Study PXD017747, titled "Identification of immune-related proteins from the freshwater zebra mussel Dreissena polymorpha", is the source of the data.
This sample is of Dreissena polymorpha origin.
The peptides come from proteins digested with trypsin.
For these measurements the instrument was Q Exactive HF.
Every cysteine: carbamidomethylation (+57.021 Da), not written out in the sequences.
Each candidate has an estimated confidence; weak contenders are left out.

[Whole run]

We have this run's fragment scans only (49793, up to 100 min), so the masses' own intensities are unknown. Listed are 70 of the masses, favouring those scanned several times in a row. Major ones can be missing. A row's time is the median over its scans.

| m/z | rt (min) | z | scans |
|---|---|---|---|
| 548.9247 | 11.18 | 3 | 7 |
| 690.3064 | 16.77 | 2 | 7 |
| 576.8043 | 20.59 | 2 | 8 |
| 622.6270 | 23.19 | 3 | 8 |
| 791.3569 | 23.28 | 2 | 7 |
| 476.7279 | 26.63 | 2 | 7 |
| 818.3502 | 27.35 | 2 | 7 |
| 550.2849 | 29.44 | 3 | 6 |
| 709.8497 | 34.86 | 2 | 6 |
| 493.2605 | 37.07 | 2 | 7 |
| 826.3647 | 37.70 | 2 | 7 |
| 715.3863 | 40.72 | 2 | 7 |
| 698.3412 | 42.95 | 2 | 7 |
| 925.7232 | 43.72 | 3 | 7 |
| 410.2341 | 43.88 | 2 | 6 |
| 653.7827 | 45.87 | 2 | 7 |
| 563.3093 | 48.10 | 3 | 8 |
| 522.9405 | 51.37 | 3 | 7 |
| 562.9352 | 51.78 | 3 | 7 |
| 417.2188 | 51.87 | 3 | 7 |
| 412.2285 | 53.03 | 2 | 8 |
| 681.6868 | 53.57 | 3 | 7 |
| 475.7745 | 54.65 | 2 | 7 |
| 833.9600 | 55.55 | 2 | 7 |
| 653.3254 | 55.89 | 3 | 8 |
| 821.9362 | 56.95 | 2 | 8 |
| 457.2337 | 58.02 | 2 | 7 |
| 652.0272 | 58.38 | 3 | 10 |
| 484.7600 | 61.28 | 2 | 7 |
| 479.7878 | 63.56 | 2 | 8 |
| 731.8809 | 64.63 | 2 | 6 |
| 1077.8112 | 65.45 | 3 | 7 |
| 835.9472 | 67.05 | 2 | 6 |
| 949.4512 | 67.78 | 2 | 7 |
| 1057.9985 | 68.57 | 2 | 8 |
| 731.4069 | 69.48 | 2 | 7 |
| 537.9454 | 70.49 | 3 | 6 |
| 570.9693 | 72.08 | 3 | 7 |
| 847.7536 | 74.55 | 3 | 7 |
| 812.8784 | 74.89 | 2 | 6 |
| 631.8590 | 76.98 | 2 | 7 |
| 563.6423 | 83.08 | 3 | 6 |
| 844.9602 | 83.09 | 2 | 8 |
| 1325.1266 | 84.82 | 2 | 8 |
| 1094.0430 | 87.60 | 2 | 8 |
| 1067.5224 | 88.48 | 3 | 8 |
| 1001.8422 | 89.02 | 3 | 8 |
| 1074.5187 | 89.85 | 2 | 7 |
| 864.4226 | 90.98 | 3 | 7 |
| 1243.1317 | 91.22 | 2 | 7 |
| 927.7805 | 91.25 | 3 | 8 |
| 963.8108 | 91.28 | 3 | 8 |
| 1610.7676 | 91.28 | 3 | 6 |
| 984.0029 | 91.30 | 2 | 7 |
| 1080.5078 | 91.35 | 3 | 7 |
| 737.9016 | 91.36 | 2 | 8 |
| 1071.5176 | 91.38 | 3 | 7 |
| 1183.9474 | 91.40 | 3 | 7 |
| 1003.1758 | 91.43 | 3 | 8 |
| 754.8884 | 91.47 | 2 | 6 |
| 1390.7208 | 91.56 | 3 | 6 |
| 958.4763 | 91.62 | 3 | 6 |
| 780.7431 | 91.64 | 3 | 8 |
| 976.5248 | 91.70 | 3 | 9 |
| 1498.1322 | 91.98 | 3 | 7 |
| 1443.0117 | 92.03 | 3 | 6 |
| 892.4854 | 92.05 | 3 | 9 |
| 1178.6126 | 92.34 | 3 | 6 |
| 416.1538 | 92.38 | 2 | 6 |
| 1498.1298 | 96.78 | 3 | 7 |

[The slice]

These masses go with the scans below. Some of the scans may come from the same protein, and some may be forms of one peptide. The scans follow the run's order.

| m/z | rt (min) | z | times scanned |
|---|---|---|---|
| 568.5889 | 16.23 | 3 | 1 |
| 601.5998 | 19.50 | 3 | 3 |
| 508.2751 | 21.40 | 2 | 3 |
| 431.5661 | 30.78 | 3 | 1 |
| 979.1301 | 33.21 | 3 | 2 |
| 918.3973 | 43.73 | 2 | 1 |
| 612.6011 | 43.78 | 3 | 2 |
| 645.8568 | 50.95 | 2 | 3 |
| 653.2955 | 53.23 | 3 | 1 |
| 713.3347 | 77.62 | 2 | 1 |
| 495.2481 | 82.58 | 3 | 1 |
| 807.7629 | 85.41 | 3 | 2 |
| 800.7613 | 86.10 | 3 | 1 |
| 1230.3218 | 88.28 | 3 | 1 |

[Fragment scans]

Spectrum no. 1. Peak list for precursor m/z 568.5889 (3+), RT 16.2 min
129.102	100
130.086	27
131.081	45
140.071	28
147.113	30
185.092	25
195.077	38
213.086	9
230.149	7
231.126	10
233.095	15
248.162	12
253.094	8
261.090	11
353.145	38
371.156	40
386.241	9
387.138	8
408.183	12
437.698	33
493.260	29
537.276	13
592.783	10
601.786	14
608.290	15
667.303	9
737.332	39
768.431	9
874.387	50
Marked peaks: y1-H2O (129.10); y8 (874.39); b4 (371.16); y7 (737.33); b4-H2O (353.15); b2-H2O (195.08); y8++ (437.70); y1 (147.11); y5 (493.26); y1-NH3 (130.09); a2 (185.09); TM internal (233.10); y6 (608.29); y11++ (601.79); y2 (248.16); ME internal (261.09); y11-H2O++ (592.78); y12++ (667.30); b2 (213.09); y2-H2O (230.15)
Sequence: [-17.0265]-QTGTMEAKHEDSGTTK
Estimated confidence: high
Other candidates: none
Source protein: Alpha-2-macroglobulin domain-containing protein (DPMN_187017, A0A9D4DPQ8)

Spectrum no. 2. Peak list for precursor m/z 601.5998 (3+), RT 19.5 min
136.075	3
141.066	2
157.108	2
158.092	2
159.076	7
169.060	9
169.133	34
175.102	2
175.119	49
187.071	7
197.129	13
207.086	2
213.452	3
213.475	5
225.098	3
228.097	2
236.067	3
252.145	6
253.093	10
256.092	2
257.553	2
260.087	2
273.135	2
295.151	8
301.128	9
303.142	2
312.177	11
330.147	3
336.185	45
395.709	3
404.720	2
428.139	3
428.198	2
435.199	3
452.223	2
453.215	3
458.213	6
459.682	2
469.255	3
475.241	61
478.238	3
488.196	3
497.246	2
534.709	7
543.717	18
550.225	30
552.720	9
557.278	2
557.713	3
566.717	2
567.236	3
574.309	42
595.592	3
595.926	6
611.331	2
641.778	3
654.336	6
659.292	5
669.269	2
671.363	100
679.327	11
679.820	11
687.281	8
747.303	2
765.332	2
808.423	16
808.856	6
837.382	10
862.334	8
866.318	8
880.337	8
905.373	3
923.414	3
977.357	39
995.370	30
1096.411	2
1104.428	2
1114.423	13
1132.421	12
Marked peaks: y5 (671.36); y3 (475.24); y1 (175.12); y5++ (336.19); y4 (574.31); b9-H2O (977.36); PV-CO internal (169.13); DYRD internal (550.23); b9 (995.37); y6 (808.42); PV internal (197.13); b10-H2O (1114.42); b10 (1132.42); y10++ (679.33); y2 (312.18); DH internal (253.09); y14++ (837.38); YH internal (301.13); b2-H2O (169.06); y2-NH3 (295.15); b8-H2O (862.33); b8 (880.34); b2 (187.07); a2 (159.08); prec-NH3+++ (595.93); y13++ (808.86); y5-NH3 (654.34); y3-NH3 (458.21); DYR internal (435.20); b10-H2O++ (557.71); DH-CO internal (225.10); b5-H2O (428.14); y7-H2O++ (453.22); Imm-Y (136.08); prec-H2O+++ (595.59); y6++ (404.72); y4-NH3 (557.28); YH-CO internal (273.14); b10++ (566.72); b3-H2O (256.09); a10 (1104.43); y1-H2O (157.11); b7-H2O (747.30); SGD internal (260.09); y1-NH3 (158.09)
Sequence: EGSGDYRDDHPVYHR
Estimated confidence: high
Other candidates: none
Source protein: Alpha-2-macroglobulin domain-containing protein (DPMN_187017, A0A9D4DPQ8)

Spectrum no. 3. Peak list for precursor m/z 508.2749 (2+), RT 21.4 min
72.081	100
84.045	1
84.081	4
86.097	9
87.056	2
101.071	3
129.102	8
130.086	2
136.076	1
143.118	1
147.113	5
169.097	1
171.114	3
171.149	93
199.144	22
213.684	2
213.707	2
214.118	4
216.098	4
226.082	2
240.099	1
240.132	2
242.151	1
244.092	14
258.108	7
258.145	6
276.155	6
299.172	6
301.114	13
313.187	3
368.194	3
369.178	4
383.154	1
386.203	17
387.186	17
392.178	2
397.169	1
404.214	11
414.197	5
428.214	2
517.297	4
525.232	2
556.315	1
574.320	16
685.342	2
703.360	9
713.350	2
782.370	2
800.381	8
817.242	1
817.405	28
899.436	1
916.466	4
Marked peaks: Imm-V (72.08); a2 (171.15); y7 (817.41); b2 (199.14); y3-H2O (386.20); y3-NH3 (387.19); y5 (574.32); NE internal (244.09); NEG internal (301.11); y3 (404.21); y6 (703.36); Imm-L/I (86.10); y1-H2O (129.10); y7-NH3 (800.38); QE internal (258.11); GIQ internal (299.17); y2 (276.16); y2-H2O (258.15); NEGI internal (414.20); y1 (147.11); Imm-K-NH3 (84.08); y8 (916.47); NE-CO internal (216.10); y4 (517.30); VN internal (214.12); GI internal (171.11); Imm-Q (101.07); b3 (313.19); EGIQ internal (428.21); NE-H2O internal (226.08); Imm-N (87.06); y1-NH3 (130.09); IQ internal (242.15); QE-H2O internal (240.10); GI-CO internal (143.12); Imm-E-H2O (84.05)
Sequence: VVNEGIQEK
Estimated confidence: high
Other candidates: none
Source protein: Alpha-2-macroglobulin domain-containing protein (DPMN_187017, A0A9D4DPQ8)

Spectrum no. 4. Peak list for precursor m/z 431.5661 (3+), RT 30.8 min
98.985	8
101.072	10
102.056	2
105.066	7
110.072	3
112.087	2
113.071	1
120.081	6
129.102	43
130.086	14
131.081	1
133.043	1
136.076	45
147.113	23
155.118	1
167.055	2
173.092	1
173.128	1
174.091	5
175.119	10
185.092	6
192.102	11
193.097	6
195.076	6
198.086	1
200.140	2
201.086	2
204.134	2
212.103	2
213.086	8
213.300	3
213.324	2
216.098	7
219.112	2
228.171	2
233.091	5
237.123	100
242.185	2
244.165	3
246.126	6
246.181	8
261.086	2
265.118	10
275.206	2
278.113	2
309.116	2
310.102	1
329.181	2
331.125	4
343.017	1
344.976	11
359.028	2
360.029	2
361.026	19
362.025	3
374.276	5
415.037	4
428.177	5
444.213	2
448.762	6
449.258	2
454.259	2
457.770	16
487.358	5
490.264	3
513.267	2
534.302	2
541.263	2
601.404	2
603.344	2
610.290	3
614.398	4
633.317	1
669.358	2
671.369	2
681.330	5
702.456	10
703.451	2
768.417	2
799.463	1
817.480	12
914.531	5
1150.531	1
Marked peaks: a2 (237.12); Imm-Y (136.08); y1-H2O (129.10); y1 (147.11); y8++ (457.77); y1-NH3 (130.09); y7 (817.48); y6 (702.46); b2 (265.12); y2 (246.18); PD internal (213.09); TN internal (216.10); y8-H2O++ (448.76); PD-CO internal (185.09); y4 (487.36); y8 (914.53); NPDT internal (428.18); y3 (374.28); DTN internal (331.13); PDTNL internal (541.26); y8-NH3++ (449.26); NP internal (212.10); y5 (601.40); LK internal (242.19); YN internal (278.11); TNL internal (329.18); DTNL internal (444.21); y2-H2O (228.17); PDTNLK internal (669.36); y7-H2O (799.46); TN-H2O internal (198.09)
Sequence: TYNPDTNLKVK
Estimated confidence: high
Other candidates: none
Source protein: Alpha-2-macroglobulin domain-containing protein (DPMN_187017, A0A9D4DPQ8)

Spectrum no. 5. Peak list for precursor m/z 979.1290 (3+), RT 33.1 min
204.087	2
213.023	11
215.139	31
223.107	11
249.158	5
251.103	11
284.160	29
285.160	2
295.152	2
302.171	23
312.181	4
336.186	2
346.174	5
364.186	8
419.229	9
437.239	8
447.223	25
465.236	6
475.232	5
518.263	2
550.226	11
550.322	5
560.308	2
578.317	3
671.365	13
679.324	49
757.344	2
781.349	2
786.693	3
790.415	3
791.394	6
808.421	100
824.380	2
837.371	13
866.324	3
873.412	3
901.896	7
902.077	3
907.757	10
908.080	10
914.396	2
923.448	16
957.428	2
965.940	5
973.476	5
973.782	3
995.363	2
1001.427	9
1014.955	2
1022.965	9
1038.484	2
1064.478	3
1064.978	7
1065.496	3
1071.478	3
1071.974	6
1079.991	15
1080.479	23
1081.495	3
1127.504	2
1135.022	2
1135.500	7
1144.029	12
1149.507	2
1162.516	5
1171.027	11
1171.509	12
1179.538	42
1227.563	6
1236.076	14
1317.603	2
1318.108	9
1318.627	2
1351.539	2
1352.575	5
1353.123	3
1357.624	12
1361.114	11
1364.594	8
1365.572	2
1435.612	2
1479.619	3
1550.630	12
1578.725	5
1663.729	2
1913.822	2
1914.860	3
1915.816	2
Relative to scan 2, this peptide measures about 1132.59 Da heavier. Shared peaks include scan 2's y2, y3, y5, y5++, y6, y10++ and y14++.
Marked peaks: y6 (808.42); y10++ (679.32); y20++ (1179.54); b2 (215.14); b3-H2O (284.16); b4-H2O (447.22); b3 (302.17); y7 (923.45); y18++ (1079.99); y21++ (1236.08); y14++ (837.37); y5 (671.37); y19++ (1144.03); y10 (1357.62); y23++ (1361.11); SY internal (251.10); DYRD internal (550.23); SY-CO internal (223.11); y20-NH3++ (1171.03); y23+++ (907.76); y17++ (1022.97); LSY internal (364.19); a4 (437.24); y15++ (901.90); y19-NH3++ (1135.50); y21-NH3++ (1227.56); y18-NH3++ M+1 (1071.97); y6-NH3 (791.39); b4 (465.24); y16++ (965.94); b15 (1578.73); y3 (475.23); LSY-H2O internal (346.17); a5 (550.32); y2 (312.18); b19++ (1064.48); b5 (578.32); y18-NH3++ (1071.48); y16-NH3 (1913.82); y22++ (1317.60); y19-H2O++ (1135.02); y16-NH3++ (957.43); b15-NH3++ (781.35); b5-H2O (560.31); y8 (1038.48); y5++ (336.19); y2-NH3 (295.15)
Sequence: TLSYIAQNNKEGSGDYRDDHPVYHR
Estimated confidence: high
Other candidates: none
Source protein: Alpha-2-macroglobulin domain-containing protein (DPMN_187017, A0A9D4DPQ8)

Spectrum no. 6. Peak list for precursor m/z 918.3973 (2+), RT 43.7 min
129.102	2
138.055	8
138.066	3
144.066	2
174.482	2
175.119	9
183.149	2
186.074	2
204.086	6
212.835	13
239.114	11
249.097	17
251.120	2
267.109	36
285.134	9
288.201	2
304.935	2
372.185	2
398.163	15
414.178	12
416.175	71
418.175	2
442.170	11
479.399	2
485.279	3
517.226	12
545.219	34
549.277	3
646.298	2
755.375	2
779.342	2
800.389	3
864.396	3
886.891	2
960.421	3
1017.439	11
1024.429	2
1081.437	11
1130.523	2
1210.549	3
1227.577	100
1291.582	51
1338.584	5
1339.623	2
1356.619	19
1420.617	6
Marked peaks: y11-CH4SO (1227.58); b3 (416.18); y11 (1291.58); HE internal (267.11); b4 (545.22); y12-CH4SO (1356.62); HE-H2O internal (249.10); b3-H2O (398.16); FHE internal (414.18); a4 (517.23); HE-CO internal (239.11); y9-CH4SO (1017.44); y9 (1081.44); FH internal (285.13); y1 (175.12); y12 (1420.62); y7 (864.40); y8-CH4SO (960.42); y4 (549.28); y7-CH4SO (800.39); y10-CH4SO (1130.52); y11++ (646.30); y8 (1024.43); y2 (288.20); y13++ (779.34); a2 (251.12)
Sequence: MFHEPIGCGEQ[+0.9840]NM[+15.9949]LR
Estimated confidence: medium
Other candidates: MFHEPIGCGEQN[+0.9840]M[+15.9949]LR, very low; MFHEPIGCGEQ[+0.9840]NM[+15.9949]IR, very low
Source protein: Alpha-2-macroglobulin domain-containing protein (DPMN_187017, A0A9D4DPQ8)

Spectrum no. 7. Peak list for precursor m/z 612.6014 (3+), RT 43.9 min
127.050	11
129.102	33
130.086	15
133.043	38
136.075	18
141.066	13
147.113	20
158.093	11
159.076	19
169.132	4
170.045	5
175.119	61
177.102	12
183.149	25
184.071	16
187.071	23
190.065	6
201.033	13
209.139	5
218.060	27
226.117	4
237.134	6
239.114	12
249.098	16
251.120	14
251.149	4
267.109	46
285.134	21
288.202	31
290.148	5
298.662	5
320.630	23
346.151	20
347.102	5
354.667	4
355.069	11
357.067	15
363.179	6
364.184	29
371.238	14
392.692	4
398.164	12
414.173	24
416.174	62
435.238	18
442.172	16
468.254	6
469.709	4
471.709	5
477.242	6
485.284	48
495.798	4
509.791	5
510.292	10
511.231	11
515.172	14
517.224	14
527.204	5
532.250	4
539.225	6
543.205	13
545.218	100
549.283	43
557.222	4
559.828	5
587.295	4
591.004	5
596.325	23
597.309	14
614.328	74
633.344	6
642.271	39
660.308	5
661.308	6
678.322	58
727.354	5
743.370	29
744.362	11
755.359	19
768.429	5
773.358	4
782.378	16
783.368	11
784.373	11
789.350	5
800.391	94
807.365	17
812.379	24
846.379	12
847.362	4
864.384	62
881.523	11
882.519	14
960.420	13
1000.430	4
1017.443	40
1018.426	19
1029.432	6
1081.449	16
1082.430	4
Marked peaks: b4 (545.22); y7-CH4SO (800.39); y5-CH4SO (614.33); y7 (864.38); b3 (416.17); y1 (175.12); y5 (678.32); y4-CH4SO (485.28); y4 (549.28); y9-CH4SO (1017.44); b5 (642.27); Imm-C(cam) (133.04); y2 (288.20); y6-CH4SO (743.37); b7 (812.38); b6 (755.36); y3 (435.24); y6 (807.37); y9 (1081.45); a2 (251.12); a4 (517.22); y3-CH4SO (371.24); y8-CH4SO (960.42); y7-H2O (846.38); b3-H2O (398.16); y1-NH3 (158.09); FHEP internal (511.23); y5-NH3 (661.31); HEPI internal (477.24); b9 (1029.43); b4-H2O (527.20); CGE internal (347.10); y6-H2O (789.35); y7-NH3 (847.36); y4-NH3 (532.25)
Sequence: MFHEPIGCGEQ[+0.9840]NM[+15.9949]LR
Estimated confidence: medium
Other candidates: MFHEPIGCGEQ[+0.9840]NM[+15.9949]IR, very low
The I/L forms fit the peaks equally well.
Source protein: Alpha-2-macroglobulin domain-containing protein (DPMN_187017, A0A9D4DPQ8)

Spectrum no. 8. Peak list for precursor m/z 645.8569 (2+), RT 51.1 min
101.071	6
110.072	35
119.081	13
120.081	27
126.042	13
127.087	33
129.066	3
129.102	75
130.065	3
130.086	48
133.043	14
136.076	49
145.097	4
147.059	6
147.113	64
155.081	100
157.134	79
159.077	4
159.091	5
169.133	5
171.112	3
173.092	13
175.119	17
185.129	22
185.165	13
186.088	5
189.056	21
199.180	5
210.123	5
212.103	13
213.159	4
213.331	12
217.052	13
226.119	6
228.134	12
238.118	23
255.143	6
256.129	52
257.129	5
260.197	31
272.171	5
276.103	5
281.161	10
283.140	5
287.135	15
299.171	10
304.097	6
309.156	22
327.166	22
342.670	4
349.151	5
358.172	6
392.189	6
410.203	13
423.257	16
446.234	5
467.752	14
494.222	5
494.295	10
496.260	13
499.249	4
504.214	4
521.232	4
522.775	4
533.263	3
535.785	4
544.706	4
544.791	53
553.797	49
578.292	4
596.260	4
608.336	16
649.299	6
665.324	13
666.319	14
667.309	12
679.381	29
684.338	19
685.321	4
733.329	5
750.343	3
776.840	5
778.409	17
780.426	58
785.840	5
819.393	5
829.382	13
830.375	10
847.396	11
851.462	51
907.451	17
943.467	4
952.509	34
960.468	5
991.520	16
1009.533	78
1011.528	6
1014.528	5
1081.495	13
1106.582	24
Marked peaks: PG internal (155.08); a2 (157.13); y10 (1009.53); y1-H2O (129.10); y1 (147.11); y7 (780.43); y11-H2O++ (544.79); PGT internal (256.13); y8 (851.46); Imm-Y (136.08); y11++ (553.80); y1-NH3 (130.09); y9 (952.51); PG-CO internal (127.09); y2 (260.20); y6 (679.38); y11 (1106.58); PGT-H2O internal (238.12); PGTA internal (327.17); b2 (185.13); y3 (423.26); y10-H2O (991.52); y5 (608.34); TAN internal (287.14); y9-H2O++ (467.75); y10-H2O++ (496.26); TA internal (173.09); y4 (494.30); ATAN internal (358.17); NAY internal (349.15); AN internal (186.09); TA-CO internal (145.10); GT internal (159.08); PGTATA internal (499.25)
Sequence: ALPGTATANAYIK
Estimated confidence: high
Other candidates: none
Source protein: Alpha-2-macroglobulin domain-containing protein (DPMN_187017, A0A9D4DPQ8)

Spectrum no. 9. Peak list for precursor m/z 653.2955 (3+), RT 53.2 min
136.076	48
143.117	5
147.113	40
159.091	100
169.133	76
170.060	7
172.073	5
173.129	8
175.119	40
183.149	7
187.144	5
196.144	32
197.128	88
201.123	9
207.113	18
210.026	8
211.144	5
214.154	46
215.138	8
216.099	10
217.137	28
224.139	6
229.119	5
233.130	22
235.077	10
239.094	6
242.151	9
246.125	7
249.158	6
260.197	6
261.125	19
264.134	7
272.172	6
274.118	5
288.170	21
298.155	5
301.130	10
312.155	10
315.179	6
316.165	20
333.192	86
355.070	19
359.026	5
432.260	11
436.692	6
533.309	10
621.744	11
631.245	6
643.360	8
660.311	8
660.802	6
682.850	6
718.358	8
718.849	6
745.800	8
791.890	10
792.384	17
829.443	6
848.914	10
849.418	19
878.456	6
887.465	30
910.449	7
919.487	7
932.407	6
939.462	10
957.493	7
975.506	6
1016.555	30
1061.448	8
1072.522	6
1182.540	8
Marked peaks: Imm-W (159.09); y2 (333.19); Imm-Y (136.08); a2 (214.15); y1 (147.11); y2-NH3 (316.17); y3 (432.26); y8 (939.46); y4 (533.31); b3-NH3 (312.16); b2 (242.15); y11++ (660.31); y10 (1182.54); b11-NH3++ (631.25); b7-H2O++ (436.69); b2-H2O (224.14); y2-H2O (315.18)
Sequence: QISM[+15.9949]YHNEDGSFTVWK
Estimated confidence: high
Other candidates: none
Source protein: Alpha-2-macroglobulin domain-containing protein (DPMN_187017, A0A9D4DPQ8)

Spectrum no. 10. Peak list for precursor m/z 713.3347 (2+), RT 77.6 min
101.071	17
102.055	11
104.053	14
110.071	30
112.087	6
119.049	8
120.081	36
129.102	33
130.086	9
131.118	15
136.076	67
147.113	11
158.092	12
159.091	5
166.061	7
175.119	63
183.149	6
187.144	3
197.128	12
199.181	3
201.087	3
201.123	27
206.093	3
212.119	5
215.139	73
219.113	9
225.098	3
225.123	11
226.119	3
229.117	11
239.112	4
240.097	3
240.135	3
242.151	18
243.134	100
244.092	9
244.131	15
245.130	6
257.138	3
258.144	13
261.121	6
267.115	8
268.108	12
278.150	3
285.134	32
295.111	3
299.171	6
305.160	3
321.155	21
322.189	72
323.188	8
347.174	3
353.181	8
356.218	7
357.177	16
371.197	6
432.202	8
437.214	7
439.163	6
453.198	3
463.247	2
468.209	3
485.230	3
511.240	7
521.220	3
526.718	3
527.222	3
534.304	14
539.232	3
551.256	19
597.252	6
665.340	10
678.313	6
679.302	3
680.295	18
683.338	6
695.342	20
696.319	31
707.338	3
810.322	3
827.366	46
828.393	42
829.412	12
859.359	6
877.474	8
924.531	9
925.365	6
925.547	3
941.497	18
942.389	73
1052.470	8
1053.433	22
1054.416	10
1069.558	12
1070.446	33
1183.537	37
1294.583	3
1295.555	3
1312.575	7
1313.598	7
Marked peaks: b2 (243.13); a2 (215.14); y7 (942.39); y2 (322.19); y1 (175.12); y6 (827.37); y9 (1183.54); Imm-F (120.08); y8 (1070.45); y8-NH3 (1053.43); y4 (551.26); y5 (680.30); LQ internal (242.15); Imm-Q (101.07); LQD internal (357.18); y1-NH3 (158.09); Imm-E (102.06); b2-H2O (225.12); QD internal (244.09); y10 (1312.58); y3 (437.21); b3 (356.22); Imm-R-NH3 (112.09); y7-NH3 (925.37); y10-NH3 (1295.56); y8-NH3++ (527.22); y2-NH3 (305.16)
Sequence: IELQDFENDFR
Estimated confidence: high
Other candidates: none
Source protein: Fibrinogen C-terminal domain-containing protein (DPMN_134022, A0A9D4JBJ8)

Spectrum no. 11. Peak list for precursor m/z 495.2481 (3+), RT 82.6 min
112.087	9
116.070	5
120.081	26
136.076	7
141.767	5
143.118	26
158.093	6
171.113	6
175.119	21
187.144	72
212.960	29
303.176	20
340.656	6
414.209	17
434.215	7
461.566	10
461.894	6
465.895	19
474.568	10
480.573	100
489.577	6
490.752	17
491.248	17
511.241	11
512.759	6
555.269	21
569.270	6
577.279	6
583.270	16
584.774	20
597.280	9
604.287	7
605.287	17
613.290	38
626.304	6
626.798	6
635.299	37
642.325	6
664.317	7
Marked peaks: a2 (187.14); y11++ (635.30); Imm-F (120.08); y1 (175.12); y10++ (584.77); y3 (303.18); y9++ (511.24); y12+++ (461.57); Imm-R-NH3 (112.09); y6++ (340.66); prec-NH3+++ (489.58); y1-NH3 (158.09)
Sequence: TLTFPMIPLEAGR, carrying a calcium ion in place of two protons (+37.947 Da) at an undetermined site
Estimated confidence: fairly high
Other candidates: none
Source protein: Alpha-2-macroglobulin domain-containing protein (DPMN_187017, A0A9D4DPQ8)

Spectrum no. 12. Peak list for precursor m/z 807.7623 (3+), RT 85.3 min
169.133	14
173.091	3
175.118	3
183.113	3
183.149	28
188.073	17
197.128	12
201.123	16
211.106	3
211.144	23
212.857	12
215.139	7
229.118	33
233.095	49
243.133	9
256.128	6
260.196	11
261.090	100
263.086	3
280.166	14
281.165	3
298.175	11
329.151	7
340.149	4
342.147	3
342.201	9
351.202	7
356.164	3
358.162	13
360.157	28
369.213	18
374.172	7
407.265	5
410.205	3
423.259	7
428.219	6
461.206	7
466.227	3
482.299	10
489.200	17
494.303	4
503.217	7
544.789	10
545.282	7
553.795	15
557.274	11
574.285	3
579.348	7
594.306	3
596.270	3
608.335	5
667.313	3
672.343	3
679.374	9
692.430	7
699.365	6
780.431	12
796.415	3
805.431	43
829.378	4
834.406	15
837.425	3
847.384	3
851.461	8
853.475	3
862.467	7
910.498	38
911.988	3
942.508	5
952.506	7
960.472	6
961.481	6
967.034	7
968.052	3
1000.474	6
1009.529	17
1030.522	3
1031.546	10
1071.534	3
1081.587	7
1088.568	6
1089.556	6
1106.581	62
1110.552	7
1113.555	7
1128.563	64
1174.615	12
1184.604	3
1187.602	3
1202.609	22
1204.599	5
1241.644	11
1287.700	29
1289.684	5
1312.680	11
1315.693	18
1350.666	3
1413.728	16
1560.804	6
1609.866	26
Marked peaks: nothing assigned
Sequence: unknown

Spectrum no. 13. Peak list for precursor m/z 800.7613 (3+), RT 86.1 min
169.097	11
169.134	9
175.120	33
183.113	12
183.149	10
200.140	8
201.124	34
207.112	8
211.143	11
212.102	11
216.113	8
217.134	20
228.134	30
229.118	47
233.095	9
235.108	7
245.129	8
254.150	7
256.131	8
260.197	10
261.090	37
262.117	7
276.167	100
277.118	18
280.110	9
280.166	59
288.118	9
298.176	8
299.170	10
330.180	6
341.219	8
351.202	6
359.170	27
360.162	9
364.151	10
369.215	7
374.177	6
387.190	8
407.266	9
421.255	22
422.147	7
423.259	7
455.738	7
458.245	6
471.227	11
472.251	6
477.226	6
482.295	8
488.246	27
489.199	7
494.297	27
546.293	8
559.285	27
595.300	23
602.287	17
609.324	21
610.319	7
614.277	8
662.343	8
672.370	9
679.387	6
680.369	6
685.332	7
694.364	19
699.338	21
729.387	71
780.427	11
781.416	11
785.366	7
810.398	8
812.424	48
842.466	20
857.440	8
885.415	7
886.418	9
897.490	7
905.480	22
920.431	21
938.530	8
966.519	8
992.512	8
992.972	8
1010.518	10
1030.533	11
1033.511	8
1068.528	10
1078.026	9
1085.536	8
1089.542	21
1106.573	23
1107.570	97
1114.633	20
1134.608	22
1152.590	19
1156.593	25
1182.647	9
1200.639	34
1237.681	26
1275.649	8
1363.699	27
Relative to scan 8, the neutral mass is about 1109.56 Da heavier. Shared peaks include scan 8's y2, y3 and y4.
Marked peaks: y11 (1107.57); PVT-H2O internal (280.17); b7 (812.42); b2 (261.09); prec++ (1200.64); y4 (494.30); y5 (609.32); b6 (699.34); y17-H2O++ (842.47); b5 (602.29); y7 (781.42); y2 (260.20); y10 (1010.52); a2 (233.10); TAN[+0.9840] internal (288.12); b3 (360.16); PLPV internal (407.27); y10-H2O (992.51); PVTAL internal (482.30); PVT internal (298.18); PGT internal (256.13); y3 (423.26); b4 (489.20); PVTA internal (369.22); y6 (680.37)
Sequence: MEVELPLPVTALPGTATAN[+0.9840]AYIK
Estimated confidence: high
Other candidates: none
Source protein: Alpha-2-macroglobulin domain-containing protein (DPMN_187017, A0A9D4DPQ8)

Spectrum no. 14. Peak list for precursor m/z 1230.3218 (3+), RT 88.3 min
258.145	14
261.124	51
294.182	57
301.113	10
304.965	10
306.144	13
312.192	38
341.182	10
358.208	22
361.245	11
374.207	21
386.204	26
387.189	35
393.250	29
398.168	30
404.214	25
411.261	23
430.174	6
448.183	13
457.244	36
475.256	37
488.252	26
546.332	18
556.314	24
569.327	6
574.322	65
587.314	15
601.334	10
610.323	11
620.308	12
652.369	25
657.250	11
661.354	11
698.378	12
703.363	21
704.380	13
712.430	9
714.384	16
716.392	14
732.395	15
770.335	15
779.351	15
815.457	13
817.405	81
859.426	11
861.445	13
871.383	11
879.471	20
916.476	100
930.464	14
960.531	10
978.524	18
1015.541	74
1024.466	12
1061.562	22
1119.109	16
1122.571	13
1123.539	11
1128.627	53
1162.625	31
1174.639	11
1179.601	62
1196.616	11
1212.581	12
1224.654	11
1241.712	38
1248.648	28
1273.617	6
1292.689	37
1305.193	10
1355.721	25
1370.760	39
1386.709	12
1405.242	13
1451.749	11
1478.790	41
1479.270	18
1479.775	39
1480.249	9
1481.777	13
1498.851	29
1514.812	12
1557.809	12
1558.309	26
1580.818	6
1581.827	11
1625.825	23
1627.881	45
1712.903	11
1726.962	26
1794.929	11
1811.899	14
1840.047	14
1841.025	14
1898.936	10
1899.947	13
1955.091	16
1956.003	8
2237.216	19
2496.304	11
Compared with scan 3, this peptide measures about 2673.41 Da heavier. Recurring here: that scan's y3, y6, y7 and y8.
Marked peaks: y8 (916.48); y7 (817.41); y9 (1015.54); b5 (574.32); PIT-H2O internal (294.18); y10 (1128.63); b2 (261.12); y12 (1370.76); PIT internal (312.19); y11 (1241.71); b4 (475.26); b4-H2O (457.24); y3-NH3 (387.19); y13 (1498.85); y3-H2O (386.20); y3 (404.21); b5-H2O (556.31); PITV internal (411.26); b10-H2O (1061.56); b3 (374.21); y6 (703.36); b8 (879.47); b9 (978.52); a5 (546.33); b7-H2O (714.38); b7 (732.40); y2-H2O (258.15); SAF internal (306.14); b8-H2O (861.45); y28++ (1514.81); b6 (661.35); NAD internal (301.11); b9-H2O (960.53); PITVSA internal (569.33)
Sequence: YPITVSAFVTVGDSP[+15.9949]NADIVKKELLVVNEGIQEK
Estimated confidence: low
Other candidates: none
Source protein: Alpha-2-macroglobulin domain-containing protein (DPMN_187017, A0A9D4DPQ8), if the peptide is right

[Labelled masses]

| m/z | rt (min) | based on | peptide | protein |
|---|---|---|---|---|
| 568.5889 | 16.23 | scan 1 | [-17.0265]-QTGTMEAKHEDSGTTK | Alpha-2-macroglobulin domain-containing protein (A0A9D4DPQ8) |
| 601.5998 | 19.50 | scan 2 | EGSGDYRDDHPVYHR | Alpha-2-macroglobulin domain-containing protein (A0A9D4DPQ8) |
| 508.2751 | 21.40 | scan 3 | VVNEGIQEK | Alpha-2-macroglobulin domain-containing protein (A0A9D4DPQ8) |
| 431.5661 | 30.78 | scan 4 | TYNPDTNLKVK | Alpha-2-macroglobulin domain-containing protein (A0A9D4DPQ8) |
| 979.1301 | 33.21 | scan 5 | TLSYIAQNNKEGSGDYRDDHPVYHR | Alpha-2-macroglobulin domain-containing protein (A0A9D4DPQ8) |
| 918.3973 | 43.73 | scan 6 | MFHEPIGCGEQ[+0.9840]NM[+15.9949]LR (site uncertain) | Alpha-2-macroglobulin domain-containing protein (A0A9D4DPQ8) |
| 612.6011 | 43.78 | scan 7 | MFHEPIGCGEQ[+0.9840]NM[+15.9949]LR (I or L uncertain) | Alpha-2-macroglobulin domain-containing protein (A0A9D4DPQ8) |
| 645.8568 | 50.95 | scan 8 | ALPGTATANAYIK | Alpha-2-macroglobulin domain-containing protein (A0A9D4DPQ8) |
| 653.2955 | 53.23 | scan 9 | QISM[+15.9949]YHNEDGSFTVWK | Alpha-2-macroglobulin domain-containing protein (A0A9D4DPQ8) |
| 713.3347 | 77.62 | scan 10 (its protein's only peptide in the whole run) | IELQDFENDFR | Fibrinogen C-terminal domain-containing protein (A0A9D4JBJ8) (rests on one peptide) |
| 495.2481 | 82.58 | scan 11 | TLTFPMIPLEAGR + a calcium ion in place of two protons (+37.947 Da) (site open) | Alpha-2-macroglobulin domain-containing protein (A0A9D4DPQ8) |
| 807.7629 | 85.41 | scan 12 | no label | - |
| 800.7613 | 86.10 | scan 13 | MEVELPLPVTALPGTATAN[+0.9840]AYIK | Alpha-2-macroglobulin domain-containing protein (A0A9D4DPQ8) |
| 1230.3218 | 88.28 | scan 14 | YPITVSAFVTVGDSP[+15.9949]NADIVKKELLVVNEGIQEK (uncertain) | Alpha-2-macroglobulin domain-containing protein (A0A9D4DPQ8), if the peptide is right |

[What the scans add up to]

- Scans 1, 2, 3, 4, 5, 6, 7, 8, 9, 11 and 13: 10 peptides of Alpha-2-macroglobulin domain-containing protein (DPMN_187017, A0A9D4DPQ8). These scans cover residues 493-505, 531-539, 577-599, 617-631, 644-659, 667-682, 717-741 and 905-915 of its 946 residues. Scan 14 may belong here too.